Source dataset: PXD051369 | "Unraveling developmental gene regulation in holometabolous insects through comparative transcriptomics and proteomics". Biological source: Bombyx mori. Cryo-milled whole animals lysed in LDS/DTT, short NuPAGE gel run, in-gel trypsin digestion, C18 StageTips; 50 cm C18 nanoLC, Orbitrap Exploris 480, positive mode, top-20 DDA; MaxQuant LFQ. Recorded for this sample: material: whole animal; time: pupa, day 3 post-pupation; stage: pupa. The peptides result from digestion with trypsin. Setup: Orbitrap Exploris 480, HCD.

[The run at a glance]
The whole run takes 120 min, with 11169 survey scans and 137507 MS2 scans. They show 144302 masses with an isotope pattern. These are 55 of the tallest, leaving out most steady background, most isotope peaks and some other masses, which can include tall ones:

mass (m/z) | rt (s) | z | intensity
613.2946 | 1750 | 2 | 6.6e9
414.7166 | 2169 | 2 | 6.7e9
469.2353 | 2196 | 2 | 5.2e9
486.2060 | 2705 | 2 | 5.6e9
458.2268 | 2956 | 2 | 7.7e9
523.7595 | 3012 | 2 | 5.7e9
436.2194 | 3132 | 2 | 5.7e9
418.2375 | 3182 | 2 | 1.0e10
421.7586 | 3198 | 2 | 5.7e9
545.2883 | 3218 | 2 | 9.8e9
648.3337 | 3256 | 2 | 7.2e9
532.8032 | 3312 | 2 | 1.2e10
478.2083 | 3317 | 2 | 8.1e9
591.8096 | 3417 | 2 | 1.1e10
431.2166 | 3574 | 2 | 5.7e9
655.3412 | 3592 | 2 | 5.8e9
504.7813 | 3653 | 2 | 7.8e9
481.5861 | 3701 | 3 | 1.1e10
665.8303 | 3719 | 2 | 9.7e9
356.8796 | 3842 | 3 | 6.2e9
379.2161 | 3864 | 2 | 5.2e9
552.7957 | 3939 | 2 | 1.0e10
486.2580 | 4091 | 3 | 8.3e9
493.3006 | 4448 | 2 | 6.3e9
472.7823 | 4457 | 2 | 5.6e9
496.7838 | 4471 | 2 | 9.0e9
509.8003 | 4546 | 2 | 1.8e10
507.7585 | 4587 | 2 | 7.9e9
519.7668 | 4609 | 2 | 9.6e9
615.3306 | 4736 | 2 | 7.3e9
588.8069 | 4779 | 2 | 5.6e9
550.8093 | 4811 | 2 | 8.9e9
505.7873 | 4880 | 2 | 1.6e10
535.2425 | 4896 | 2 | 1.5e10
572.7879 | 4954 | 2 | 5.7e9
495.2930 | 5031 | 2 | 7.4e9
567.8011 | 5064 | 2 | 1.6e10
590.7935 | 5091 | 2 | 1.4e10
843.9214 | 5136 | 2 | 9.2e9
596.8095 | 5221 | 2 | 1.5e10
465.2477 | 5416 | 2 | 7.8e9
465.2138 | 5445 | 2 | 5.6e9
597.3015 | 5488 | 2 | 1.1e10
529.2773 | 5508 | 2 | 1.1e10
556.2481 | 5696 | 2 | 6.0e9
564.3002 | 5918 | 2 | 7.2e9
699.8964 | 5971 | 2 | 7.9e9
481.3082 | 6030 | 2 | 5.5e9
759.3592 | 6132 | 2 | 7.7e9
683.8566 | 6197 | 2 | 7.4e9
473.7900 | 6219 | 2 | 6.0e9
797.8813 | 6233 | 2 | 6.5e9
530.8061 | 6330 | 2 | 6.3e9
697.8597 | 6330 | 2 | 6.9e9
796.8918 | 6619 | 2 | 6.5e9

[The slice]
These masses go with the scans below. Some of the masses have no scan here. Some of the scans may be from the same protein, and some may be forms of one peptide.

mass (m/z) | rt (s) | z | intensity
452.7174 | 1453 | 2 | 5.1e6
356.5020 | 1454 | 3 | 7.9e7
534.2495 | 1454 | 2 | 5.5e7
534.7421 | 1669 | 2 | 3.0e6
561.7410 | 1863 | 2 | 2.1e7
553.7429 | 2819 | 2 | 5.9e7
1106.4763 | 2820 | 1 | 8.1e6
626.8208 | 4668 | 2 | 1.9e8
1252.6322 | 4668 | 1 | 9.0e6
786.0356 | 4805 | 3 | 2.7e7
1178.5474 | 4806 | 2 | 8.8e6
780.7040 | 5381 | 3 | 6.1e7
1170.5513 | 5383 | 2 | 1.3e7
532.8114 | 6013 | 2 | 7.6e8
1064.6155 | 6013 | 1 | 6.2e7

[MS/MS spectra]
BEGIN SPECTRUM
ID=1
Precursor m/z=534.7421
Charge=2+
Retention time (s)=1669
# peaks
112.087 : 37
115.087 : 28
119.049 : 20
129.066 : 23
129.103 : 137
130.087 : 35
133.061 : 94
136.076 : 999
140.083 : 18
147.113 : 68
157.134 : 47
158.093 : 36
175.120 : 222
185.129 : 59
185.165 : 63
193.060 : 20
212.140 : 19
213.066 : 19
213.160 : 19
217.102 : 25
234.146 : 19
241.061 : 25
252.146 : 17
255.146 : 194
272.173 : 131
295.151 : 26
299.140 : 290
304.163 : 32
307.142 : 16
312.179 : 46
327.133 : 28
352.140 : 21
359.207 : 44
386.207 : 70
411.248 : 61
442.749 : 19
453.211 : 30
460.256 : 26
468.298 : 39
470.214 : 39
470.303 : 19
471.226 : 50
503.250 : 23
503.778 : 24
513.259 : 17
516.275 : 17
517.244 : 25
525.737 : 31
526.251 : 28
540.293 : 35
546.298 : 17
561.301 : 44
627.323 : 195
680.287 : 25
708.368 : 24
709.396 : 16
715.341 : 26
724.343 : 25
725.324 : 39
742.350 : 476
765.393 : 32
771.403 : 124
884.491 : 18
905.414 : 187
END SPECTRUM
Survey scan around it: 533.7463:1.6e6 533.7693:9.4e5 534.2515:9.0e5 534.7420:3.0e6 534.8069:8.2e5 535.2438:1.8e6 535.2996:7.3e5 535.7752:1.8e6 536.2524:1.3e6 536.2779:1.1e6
Annotated peaks: 175.12 (y1 +R); 312.18 (y2 +H); 411.25 (y3 +V); 540.29 (y4 +E); 627.32 (y5 +S); 742.35 (y6 +N[Deamidated]); 905.41 (y7 +Y); 453.21 (y7^2); 327.13 (b2 +YY); 158.09 (y1-NH3); 295.15 (y2-NH3); 724.34 (y6-H2O); 725.32 (y6-NH3); 299.14 (a2); 525.74 (parent-H2O^2); 112.09 (immonium R-NH3); 136.08 (immonium Y)
Proposed sequence: YYN[Deamidated]SEVHR
Reliability: confident, 99%
Alternatives: n/a

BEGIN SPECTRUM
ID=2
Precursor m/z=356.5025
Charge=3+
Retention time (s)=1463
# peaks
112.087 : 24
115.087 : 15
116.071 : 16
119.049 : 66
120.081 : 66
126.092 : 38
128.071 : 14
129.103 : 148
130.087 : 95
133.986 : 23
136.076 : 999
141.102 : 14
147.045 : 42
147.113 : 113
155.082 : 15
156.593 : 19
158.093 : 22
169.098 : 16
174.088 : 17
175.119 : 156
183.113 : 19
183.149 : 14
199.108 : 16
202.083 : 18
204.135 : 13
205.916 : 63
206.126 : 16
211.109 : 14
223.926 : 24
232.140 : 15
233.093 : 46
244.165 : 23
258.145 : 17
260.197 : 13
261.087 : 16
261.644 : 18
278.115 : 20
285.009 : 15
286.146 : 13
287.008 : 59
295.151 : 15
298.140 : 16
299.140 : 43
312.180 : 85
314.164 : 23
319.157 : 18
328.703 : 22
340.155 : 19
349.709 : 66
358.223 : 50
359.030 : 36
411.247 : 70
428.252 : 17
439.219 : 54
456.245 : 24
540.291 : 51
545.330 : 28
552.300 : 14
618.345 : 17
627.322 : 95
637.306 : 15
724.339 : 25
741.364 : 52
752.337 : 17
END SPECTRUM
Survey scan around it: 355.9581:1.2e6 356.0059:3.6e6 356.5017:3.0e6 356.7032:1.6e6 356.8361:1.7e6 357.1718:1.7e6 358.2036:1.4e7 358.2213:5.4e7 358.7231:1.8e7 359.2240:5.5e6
Compared with scan 1, this peptide measures about 0.98 Da lighter. Recurring here: scan 1's y1, y2, y3, y4 and y5. Moved by the same mass: scan 1's y6 to 741.36.
Annotated peaks: 175.12 (y1 +R); 312.18 (y2 +H); 156.59 (y2^2); 411.25 (y3 +V); 206.13 (y3^2); 540.29 (y4 +E); 627.32 (y5 +S); 314.16 (y5^2); 741.36 (y6 +N); 158.09 (y1-NH3); 295.15 (y2-NH3); 261.64 (y4-H2O^2); 724.34 (y6-NH3); 299.14 (a2); 174.09 (int. NS-CO); 202.08 (int. NS); 278.12 (int. YN); 112.09 (immonium R-NH3); 136.08 (immonium Y)
Proposed sequence: YYNSEVHR
Reliability: confident, 99%
Alternatives: n/a

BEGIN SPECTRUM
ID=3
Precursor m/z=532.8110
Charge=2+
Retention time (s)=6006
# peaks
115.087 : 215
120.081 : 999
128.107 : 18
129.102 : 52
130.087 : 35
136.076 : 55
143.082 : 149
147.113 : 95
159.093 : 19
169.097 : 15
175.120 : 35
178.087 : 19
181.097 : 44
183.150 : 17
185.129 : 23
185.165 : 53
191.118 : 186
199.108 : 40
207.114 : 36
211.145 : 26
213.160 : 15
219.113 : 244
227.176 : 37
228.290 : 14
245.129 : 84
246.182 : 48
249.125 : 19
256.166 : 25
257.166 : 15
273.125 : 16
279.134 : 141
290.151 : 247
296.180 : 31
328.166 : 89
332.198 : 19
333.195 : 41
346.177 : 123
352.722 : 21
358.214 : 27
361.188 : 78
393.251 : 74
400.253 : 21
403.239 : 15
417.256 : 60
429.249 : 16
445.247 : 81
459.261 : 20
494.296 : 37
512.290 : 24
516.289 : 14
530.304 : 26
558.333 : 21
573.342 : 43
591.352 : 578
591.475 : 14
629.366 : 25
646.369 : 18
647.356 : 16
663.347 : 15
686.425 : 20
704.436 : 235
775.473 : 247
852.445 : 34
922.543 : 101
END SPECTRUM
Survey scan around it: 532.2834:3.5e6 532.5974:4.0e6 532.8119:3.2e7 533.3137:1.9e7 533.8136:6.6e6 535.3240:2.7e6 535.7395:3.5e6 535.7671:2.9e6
Annotated peaks: 147.11 (y1 +K); 246.18 (y2 +V); 393.25 (y3 +F); 494.30 (y4 +T); 591.35 (y5 +P); 296.18 (y5^2); 704.44 (y6 +L); 352.72 (y6^2); 775.47 (y7 +A); 922.54 (y8 +F); 143.08 (b2 +AA); 290.15 (b3 +F); 361.19 (b4 +A); 129.10 (y1-H2O); 130.09 (y1-NH3); 573.34 (y5-H2O); 686.43 (y6-H2O); 115.09 (a2); 333.20 (a4); 181.10 (int. PT-H2O); 183.15 (int. LP-CO); 185.13 (int. AL); 191.12 (int. AF-CO); 199.11 (int. PT); 211.15 (int. LP); 219.11 (int. AF); 249.13 (int. TF); 328.17 (int. PTF-H2O); 332.20 (int. FAL); 346.18 (int. PTF); 429.25 (int. FALP); 445.25 (int. PTFV); 459.26 (int. LPTF); 120.08 (immonium F)
Proposed sequence: AAFALPTFVK
Reliability: confident, 99%
Alternatives: n/a

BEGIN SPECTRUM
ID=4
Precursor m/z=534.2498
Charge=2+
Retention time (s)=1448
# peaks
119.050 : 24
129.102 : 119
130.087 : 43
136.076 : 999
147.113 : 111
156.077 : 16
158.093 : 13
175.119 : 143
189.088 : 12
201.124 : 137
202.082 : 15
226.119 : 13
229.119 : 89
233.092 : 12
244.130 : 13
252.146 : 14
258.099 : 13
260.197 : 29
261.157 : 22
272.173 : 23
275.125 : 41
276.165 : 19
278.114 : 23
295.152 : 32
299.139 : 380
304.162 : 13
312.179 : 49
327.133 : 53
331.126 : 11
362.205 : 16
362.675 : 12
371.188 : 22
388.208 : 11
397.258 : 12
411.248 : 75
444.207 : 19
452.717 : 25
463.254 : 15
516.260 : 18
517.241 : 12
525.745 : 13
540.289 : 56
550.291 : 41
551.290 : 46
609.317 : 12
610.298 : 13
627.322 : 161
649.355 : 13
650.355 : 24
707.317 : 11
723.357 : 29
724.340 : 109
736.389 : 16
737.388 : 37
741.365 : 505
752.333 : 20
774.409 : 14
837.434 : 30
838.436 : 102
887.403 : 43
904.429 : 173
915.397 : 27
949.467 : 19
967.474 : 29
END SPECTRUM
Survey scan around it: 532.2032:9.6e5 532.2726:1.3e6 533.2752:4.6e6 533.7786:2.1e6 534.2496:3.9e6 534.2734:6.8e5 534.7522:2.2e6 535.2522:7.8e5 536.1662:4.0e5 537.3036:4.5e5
The same neutral mass as scan 2, at another charge and at about the same time. The peaks in common include scan 2's y1, y2, y3, y4, y5 and y6.
Annotated peaks: 175.12 (y1 +R); 312.18 (y2 +H); 411.25 (y3 +V); 540.29 (y4 +E); 627.32 (y5 +S); 741.37 (y6 +N); 371.19 (y6^2); 904.43 (y7 +Y); 452.72 (y7^2); 327.13 (b2 +YY); 158.09 (y1-NH3); 295.15 (y2-NH3); 609.32 (y5-H2O); 610.30 (y5-NH3); 723.36 (y6-H2O); 724.34 (y6-NH3); 362.68 (y6-NH3^2); 887.40 (y7-NH3); 444.21 (y7-NH3^2); 299.14 (a2); 202.08 (int. NS); 278.11 (int. YN); 331.13 (int. NSE); 136.08 (immonium Y)
Proposed sequence: YYNSEVHR
Reliability: confident, 99%
Alternatives: n/a
Looks chimeric with: VETSVSTTNK, charge 2, m/z 533.28; its peaks: 147.11 (y1); 229.12 (b2); 261.16 (y2); 362.21 (y3); 463.25 (y4); 649.36 (y6); 736.39 (y7); 837.43 (y8)

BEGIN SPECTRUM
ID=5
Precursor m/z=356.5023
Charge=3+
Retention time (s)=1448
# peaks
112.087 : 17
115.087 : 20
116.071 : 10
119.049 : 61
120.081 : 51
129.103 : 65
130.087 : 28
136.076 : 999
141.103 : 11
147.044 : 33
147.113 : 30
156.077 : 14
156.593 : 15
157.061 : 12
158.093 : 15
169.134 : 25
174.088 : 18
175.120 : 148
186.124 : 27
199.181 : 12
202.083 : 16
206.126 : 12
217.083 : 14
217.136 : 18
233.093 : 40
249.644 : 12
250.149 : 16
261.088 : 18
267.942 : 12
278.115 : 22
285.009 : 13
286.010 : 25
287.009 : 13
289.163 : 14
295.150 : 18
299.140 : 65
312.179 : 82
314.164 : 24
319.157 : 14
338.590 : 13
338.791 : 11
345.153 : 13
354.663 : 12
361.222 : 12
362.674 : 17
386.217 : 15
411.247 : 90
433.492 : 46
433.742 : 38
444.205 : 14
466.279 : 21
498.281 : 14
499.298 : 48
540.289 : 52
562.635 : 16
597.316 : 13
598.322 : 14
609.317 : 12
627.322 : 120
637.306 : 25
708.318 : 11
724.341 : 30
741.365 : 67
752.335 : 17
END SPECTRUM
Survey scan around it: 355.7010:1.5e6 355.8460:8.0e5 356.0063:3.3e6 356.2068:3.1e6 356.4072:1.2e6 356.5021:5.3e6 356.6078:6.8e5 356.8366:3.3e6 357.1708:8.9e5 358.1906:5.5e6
The same neutral mass as scan 4, at another charge and at about the same time. Shared peaks include scan 4's y1, y2, y3, y4, y5 and y6.
Annotated peaks: 175.12 (y1 +R); 312.18 (y2 +H); 156.59 (y2^2); 411.25 (y3 +V); 206.13 (y3^2); 540.29 (y4 +E); 627.32 (y5 +S); 314.16 (y5^2); 741.37 (y6 +N); 158.09 (y1-NH3); 295.15 (y2-NH3); 609.32 (y5-H2O); 724.34 (y6-NH3); 362.67 (y6-NH3^2); 444.21 (y7-NH3^2); 299.14 (a2); 174.09 (int. NS-CO); 202.08 (int. NS); 217.08 (int. SE); 278.12 (int. YN); 112.09 (immonium R-NH3); 136.08 (immonium Y)
Proposed sequence: YYNSEVHR
Reliability: confident, 99%
Alternatives: n/a

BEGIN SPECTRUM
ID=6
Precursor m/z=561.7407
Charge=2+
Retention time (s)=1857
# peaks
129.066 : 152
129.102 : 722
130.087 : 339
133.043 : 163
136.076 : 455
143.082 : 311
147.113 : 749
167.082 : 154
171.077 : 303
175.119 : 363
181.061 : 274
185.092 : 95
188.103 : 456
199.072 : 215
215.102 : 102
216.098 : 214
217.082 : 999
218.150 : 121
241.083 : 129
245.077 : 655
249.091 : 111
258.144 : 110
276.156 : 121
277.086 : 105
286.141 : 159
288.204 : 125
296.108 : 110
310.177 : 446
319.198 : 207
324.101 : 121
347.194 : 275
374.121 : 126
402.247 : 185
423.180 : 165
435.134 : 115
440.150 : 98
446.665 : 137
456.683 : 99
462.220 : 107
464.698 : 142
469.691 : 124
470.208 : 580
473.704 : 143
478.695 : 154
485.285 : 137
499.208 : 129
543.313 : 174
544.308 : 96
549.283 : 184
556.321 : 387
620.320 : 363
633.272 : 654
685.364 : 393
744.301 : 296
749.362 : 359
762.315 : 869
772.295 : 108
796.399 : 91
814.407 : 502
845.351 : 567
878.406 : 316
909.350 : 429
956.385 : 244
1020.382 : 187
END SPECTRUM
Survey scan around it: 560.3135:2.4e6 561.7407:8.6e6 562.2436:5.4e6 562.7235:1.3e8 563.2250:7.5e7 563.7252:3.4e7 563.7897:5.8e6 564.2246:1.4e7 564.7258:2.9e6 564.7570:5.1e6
Annotated peaks: 175.12 (y1 +R); 288.20 (y2 +L); 402.25 (y3 +N); 549.28 (y4 +M[Oxidation]); 620.32 (y5 +A); 749.36 (y6 +E); 878.41 (y7 +E); 245.08 (b2 +DE); 374.12 (b3 +E); 485.29 (y4-CH4SO); 556.32 (y5-CH4SO); 685.36 (y6-CH4SO); 814.41 (y7-CH4SO); 217.08 (a2)
Proposed sequence: DEEEAM[Oxidation]NLR
Reliability: confident, 99%
Alternatives: n/a
Looks chimeric with: NTM[Oxidation]EYC[Carbamidomethyl]YK, charge 2, m/z 562.72; its peaks: 147.11 (y1); 216.10 (b2); 310.18 (y2); 470.21 (y3); 633.27 (y4); 762.32 (y5); 909.35 (y6)

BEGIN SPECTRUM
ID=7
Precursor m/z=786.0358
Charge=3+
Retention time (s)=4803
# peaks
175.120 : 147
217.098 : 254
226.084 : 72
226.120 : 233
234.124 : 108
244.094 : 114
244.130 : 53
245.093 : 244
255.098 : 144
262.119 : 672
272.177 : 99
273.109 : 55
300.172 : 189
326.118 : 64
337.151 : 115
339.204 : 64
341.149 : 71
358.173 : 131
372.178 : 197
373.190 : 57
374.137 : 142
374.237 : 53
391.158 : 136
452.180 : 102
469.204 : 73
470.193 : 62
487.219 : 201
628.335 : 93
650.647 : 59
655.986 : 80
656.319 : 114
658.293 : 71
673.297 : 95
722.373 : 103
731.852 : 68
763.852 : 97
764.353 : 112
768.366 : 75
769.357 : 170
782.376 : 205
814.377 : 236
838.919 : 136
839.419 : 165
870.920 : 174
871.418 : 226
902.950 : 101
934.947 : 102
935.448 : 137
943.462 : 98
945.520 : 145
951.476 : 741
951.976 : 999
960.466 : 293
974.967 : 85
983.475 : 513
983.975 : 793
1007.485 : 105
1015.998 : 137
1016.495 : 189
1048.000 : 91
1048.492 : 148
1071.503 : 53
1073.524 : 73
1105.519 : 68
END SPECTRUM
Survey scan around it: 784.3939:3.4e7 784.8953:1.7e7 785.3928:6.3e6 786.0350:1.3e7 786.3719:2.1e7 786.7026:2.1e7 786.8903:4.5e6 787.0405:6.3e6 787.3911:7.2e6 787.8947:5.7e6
Annotated peaks: 175.12 (y1 +R); 763.85 (y12^2); 814.38 (y13^2 +T); 870.92 (y14^2 +L); 934.95 (y15^2 +Q); 983.48 (y16^2 +P); 655.99 (y16^3); 1048.00 (y17^2 +E); 262.12 (b2 +FN); 731.85 (y12-CH4SO^2); 782.38 (y13-CH4SO^2); 838.92 (y14-CH4SO^2); 902.95 (y15-CH4SO^2); 951.48 (y16-CH4SO^2); 974.97 (y16-NH3^2); 1016.00 (y17-CH4SO^2); 245.09 (b2-NH3); 374.14 (b3-NH3); 234.12 (a2); 339.20 (int. PQL); 341.15 (int. NEP); 469.20 (int. NEPQ); 656.32 (y16^3 isotope); 764.35 (y12^2 isotope); 839.42 (y14-CH4SO^2 isotope); 871.42 (y14^2 isotope); 935.45 (y15^2 isotope); 951.98 (y16-CH4SO^2 isotope); 983.98 (y16^2 isotope); 1016.50 (y17-CH4SO^2 isotope)
Proposed sequence: FNEPQLTFTRDEEEAM[Oxidation]NLR
Reliability: fairly confident, 90%
Alternatives: n/a

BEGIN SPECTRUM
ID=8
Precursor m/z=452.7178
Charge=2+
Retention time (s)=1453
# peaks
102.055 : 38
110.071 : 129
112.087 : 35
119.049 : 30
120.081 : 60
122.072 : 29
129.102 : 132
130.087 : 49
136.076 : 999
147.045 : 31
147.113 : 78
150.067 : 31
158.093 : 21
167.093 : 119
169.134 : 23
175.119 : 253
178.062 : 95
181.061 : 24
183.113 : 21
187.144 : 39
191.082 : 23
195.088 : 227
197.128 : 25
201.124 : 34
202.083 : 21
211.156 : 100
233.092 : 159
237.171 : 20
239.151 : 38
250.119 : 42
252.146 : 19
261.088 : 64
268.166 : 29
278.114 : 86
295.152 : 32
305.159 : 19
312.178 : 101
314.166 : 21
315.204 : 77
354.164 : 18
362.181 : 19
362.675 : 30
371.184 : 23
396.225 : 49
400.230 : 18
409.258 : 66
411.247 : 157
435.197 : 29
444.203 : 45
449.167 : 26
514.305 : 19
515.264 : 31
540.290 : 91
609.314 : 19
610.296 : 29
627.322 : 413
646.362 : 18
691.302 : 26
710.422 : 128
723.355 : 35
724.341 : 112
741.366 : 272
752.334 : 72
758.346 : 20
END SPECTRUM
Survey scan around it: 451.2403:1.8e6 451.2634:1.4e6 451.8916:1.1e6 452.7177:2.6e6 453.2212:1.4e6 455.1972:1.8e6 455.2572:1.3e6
Against scan 4, this peptide measures about 163.06 Da lighter. The two peak together, so the shorter may have broken off the longer in the ion source. The peaks in common include scan 4's y1, y2, y3, y4, y5, y6 and y6^2.
Annotated peaks: 175.12 (y1 +R); 312.18 (y2 +H); 411.25 (y3 +V); 540.29 (y4 +E); 627.32 (y5 +S); 314.17 (y5^2); 741.37 (y6 +N); 371.18 (y6^2); 278.11 (b2 +YN); 158.09 (y1-NH3); 295.15 (y2-NH3); 609.31 (y5-H2O); 610.30 (y5-NH3); 305.16 (y5-H2O^2); 723.36 (y6-H2O); 724.34 (y6-NH3); 362.18 (y6-H2O^2); 362.68 (y6-NH3^2); 261.09 (b2-NH3); 250.12 (a2); 444.20 (parent-NH3^2); 202.08 (int. NS); 102.06 (immonium E); 110.07 (immonium H); 112.09 (immonium R-NH3); 136.08 (immonium Y)
Proposed sequence: YNSEVHR
Reliability: confident, 99%
Alternatives: n/a

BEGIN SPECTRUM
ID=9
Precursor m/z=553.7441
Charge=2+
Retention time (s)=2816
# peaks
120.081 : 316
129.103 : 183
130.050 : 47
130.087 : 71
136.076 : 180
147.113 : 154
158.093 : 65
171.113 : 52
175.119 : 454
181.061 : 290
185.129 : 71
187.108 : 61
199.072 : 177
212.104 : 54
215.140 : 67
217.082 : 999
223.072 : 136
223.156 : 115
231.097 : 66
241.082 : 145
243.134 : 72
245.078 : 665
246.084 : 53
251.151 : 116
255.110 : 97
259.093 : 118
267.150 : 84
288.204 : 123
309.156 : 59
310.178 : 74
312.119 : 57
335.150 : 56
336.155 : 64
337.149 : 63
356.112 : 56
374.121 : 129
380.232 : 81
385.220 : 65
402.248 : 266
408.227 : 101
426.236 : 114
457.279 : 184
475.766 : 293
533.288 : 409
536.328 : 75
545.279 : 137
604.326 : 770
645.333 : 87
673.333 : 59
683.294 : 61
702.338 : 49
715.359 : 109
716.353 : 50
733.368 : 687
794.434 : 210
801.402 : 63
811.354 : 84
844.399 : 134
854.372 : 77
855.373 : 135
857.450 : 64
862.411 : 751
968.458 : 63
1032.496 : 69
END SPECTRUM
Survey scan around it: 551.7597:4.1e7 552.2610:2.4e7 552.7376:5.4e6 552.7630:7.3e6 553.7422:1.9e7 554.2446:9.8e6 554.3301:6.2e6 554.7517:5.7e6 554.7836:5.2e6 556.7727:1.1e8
Compared with scan 6, the neutral mass is about 15.99 Da lighter. The peaks in common include that scan's b2, b3, y1, y2 and y3. Moved by the same mass: that scan's y4 to 533.29, y5 to 604.33, y6 to 733.37, y7 to 862.41.
Annotated peaks: 175.12 (y1 +R); 288.20 (y2 +L); 402.25 (y3 +N); 533.29 (y4 +M); 267.15 (y4^2); 604.33 (y5 +A); 733.37 (y6 +E); 862.41 (y7 +E); 245.08 (b2 +DE); 374.12 (b3 +E); 158.09 (y1-NH3); 385.22 (y3-NH3); 715.36 (y6-H2O); 844.40 (y7-H2O); 356.11 (b3-H2O); 217.08 (a2); 231.10 (int. EE-CO); 241.08 (int. EE-H2O); 259.09 (int. EE)
Proposed sequence: DEEEAMNLR
Reliability: confident, 99%
Alternatives: n/a

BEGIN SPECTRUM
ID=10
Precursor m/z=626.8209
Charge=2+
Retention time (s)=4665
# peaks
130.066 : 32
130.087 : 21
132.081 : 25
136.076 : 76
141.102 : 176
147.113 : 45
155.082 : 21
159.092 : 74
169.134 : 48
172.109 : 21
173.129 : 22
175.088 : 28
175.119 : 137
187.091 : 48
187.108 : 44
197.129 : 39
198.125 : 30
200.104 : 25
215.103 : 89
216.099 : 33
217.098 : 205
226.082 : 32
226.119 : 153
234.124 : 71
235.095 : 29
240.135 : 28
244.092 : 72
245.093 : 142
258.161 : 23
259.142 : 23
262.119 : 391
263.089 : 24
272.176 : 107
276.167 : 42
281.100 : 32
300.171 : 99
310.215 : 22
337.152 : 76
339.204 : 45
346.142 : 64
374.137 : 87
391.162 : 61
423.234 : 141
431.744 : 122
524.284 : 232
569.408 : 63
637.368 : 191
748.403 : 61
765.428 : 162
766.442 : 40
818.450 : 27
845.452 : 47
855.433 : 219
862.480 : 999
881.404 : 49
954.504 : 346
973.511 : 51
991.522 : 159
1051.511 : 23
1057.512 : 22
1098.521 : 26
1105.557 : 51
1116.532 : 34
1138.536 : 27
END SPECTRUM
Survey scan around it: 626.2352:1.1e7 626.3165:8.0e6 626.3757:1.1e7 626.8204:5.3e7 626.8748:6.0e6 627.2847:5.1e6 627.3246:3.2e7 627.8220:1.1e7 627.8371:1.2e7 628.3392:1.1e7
Relative to scan 7, the neutral mass is about 1103.46 Da lighter. Shared peaks include scan 7's b2 and y1. Shifted by that mass, divided by the ion's charge: that scan's y16^2 to 431.74 (y7^2 here).
Annotated peaks: 175.12 (y1 +R); 276.17 (y2 +T); 423.23 (y3 +F); 524.28 (y4 +T); 637.37 (y5 +L); 765.43 (y6 +Q); 862.48 (y7 +P); 431.74 (y7^2); 991.52 (y8 +E); 1105.56 (y9 +N); 262.12 (b2 +FN); 391.16 (b3 +E); 259.14 (y2-NH3); 748.40 (y6-NH3); 845.45 (y7-NH3); 973.51 (y8-H2O); 245.09 (b2-NH3); 374.14 (b3-NH3); 234.12 (a2); 198.13 (int. PQ-CO); 216.10 (int. NE-CO); 226.08 (int. NE-H2O); 226.12 (int. PQ); 244.09 (int. NE); 339.20 (int. PQL)
Proposed sequence: FNEPQLTFTR
Reliability: confident, 99%
Alternatives: n/a

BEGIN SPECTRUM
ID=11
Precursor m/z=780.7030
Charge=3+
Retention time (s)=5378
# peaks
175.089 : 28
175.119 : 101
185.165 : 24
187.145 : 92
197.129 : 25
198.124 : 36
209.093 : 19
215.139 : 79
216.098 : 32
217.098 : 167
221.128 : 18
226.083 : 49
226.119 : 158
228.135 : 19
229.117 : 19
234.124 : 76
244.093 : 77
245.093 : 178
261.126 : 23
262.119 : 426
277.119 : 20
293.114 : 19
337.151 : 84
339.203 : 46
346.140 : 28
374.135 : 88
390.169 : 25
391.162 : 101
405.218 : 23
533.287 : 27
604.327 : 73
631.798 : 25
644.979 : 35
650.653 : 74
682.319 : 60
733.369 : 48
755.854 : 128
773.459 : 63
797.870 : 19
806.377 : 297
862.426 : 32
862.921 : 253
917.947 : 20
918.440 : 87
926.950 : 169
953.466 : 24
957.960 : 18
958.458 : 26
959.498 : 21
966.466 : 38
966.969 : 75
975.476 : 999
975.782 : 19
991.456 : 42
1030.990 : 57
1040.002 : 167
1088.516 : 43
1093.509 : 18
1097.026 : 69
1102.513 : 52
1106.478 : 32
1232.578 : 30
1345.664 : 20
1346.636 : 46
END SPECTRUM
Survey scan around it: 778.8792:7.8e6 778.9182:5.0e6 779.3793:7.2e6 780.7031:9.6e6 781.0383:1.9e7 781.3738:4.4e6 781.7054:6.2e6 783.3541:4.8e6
Relative to scan 7, this peptide measures about 16.00 Da lighter. The peaks in common include that scan's b2 and y1. Shifted by that mass, divided by the ion's charge: that scan's y12^2 to 755.85, y13^2 to 806.38, y14^2 to 862.92, y15^2 to 926.95, y16^2 to 975.48.
Annotated peaks: 175.12 (y1 +R); 533.29 (y4 +MNL); 604.33 (y5 +A); 733.37 (y6 +E); 991.46 (y8 +EE); 1106.48 (y9 +D); 631.80 (y10^2 +R); 682.32 (y11^2 +T); 755.85 (y12^2 +F); 806.38 (y13^2 +T); 862.92 (y14^2 +L); 926.95 (y15^2 +Q); 975.48 (y16^2 +P); 650.65 (y16^3); 1040.00 (y17^2 +E); 1097.03 (y18^2 +N); 262.12 (b2 +FN); 391.16 (b3 +E); 797.87 (y13-NH3^2); 917.95 (y15-H2O^2); 918.44 (y15-NH3^2); 966.47 (y16-H2O^2); 966.97 (y16-NH3^2); 1030.99 (y17-H2O^2); 1088.52 (y18-NH3^2); 245.09 (b2-NH3); 374.14 (b3-NH3); 234.12 (a2); 187.15 (int. LT-CO); 197.13 (int. LT-H2O); 198.12 (int. PQ-CO); 215.14 (int. LT); 216.10 (int. NE-CO); 226.08 (int. NE-H2O); 226.12 (int. PQ); 228.14 (int. NL); 244.09 (int. NE); 339.20 (int. PQL)
Proposed sequence: FNEPQLTFTRDEEEAMNLR
Reliability: confident, 99%
Alternatives: n/a

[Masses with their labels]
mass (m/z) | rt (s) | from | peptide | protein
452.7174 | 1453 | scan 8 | YNSEVHR | Spermidine synthase (A0A8R2AL29)
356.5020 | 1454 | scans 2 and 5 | YYNSEVHR | Spermidine synthase (A0A8R2AL29)
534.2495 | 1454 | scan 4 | YYNSEVHR | Spermidine synthase (A0A8R2AL29)
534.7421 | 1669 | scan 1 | YYN[Deamidated]SEVHR | Spermidine synthase (A0A8R2AL29)
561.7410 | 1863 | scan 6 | DEEEAM[Oxidation]NLR | Spermidine synthase (A0A8R2AL29)
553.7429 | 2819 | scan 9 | DEEEAMNLR | Spermidine synthase (A0A8R2AL29)
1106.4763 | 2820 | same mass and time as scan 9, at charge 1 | DEEEAMNLR | Spermidine synthase (A0A8R2AL29)
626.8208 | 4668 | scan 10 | FNEPQLTFTR | Spermidine synthase (A0A8R2AL29)
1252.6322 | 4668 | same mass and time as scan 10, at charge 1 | FNEPQLTFTR | Spermidine synthase (A0A8R2AL29)
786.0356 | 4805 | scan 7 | FNEPQLTFTRDEEEAM[Oxidation]NLR | Spermidine synthase (A0A8R2AL29)
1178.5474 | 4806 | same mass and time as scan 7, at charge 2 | FNEPQLTFTRDEEEAM[Oxidation]NLR | Spermidine synthase (A0A8R2AL29)
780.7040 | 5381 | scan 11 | FNEPQLTFTRDEEEAMNLR | Spermidine synthase (A0A8R2AL29)
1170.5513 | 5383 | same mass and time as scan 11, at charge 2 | FNEPQLTFTRDEEEAMNLR | Spermidine synthase (A0A8R2AL29)
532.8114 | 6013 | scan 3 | AAFALPTFVK | Spermidine synthase (A0A8R2AL29)
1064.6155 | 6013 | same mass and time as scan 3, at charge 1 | AAFALPTFVK | Spermidine synthase (A0A8R2AL29)

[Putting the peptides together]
- Scans 1, 2, 3, 4, 5, 6, 7, 8, 9, 10 and 11: 6 peptides of Spermidine synthase (101742094, A0A8R2AL29). These scans cover residues 247-283 of its 287 residues.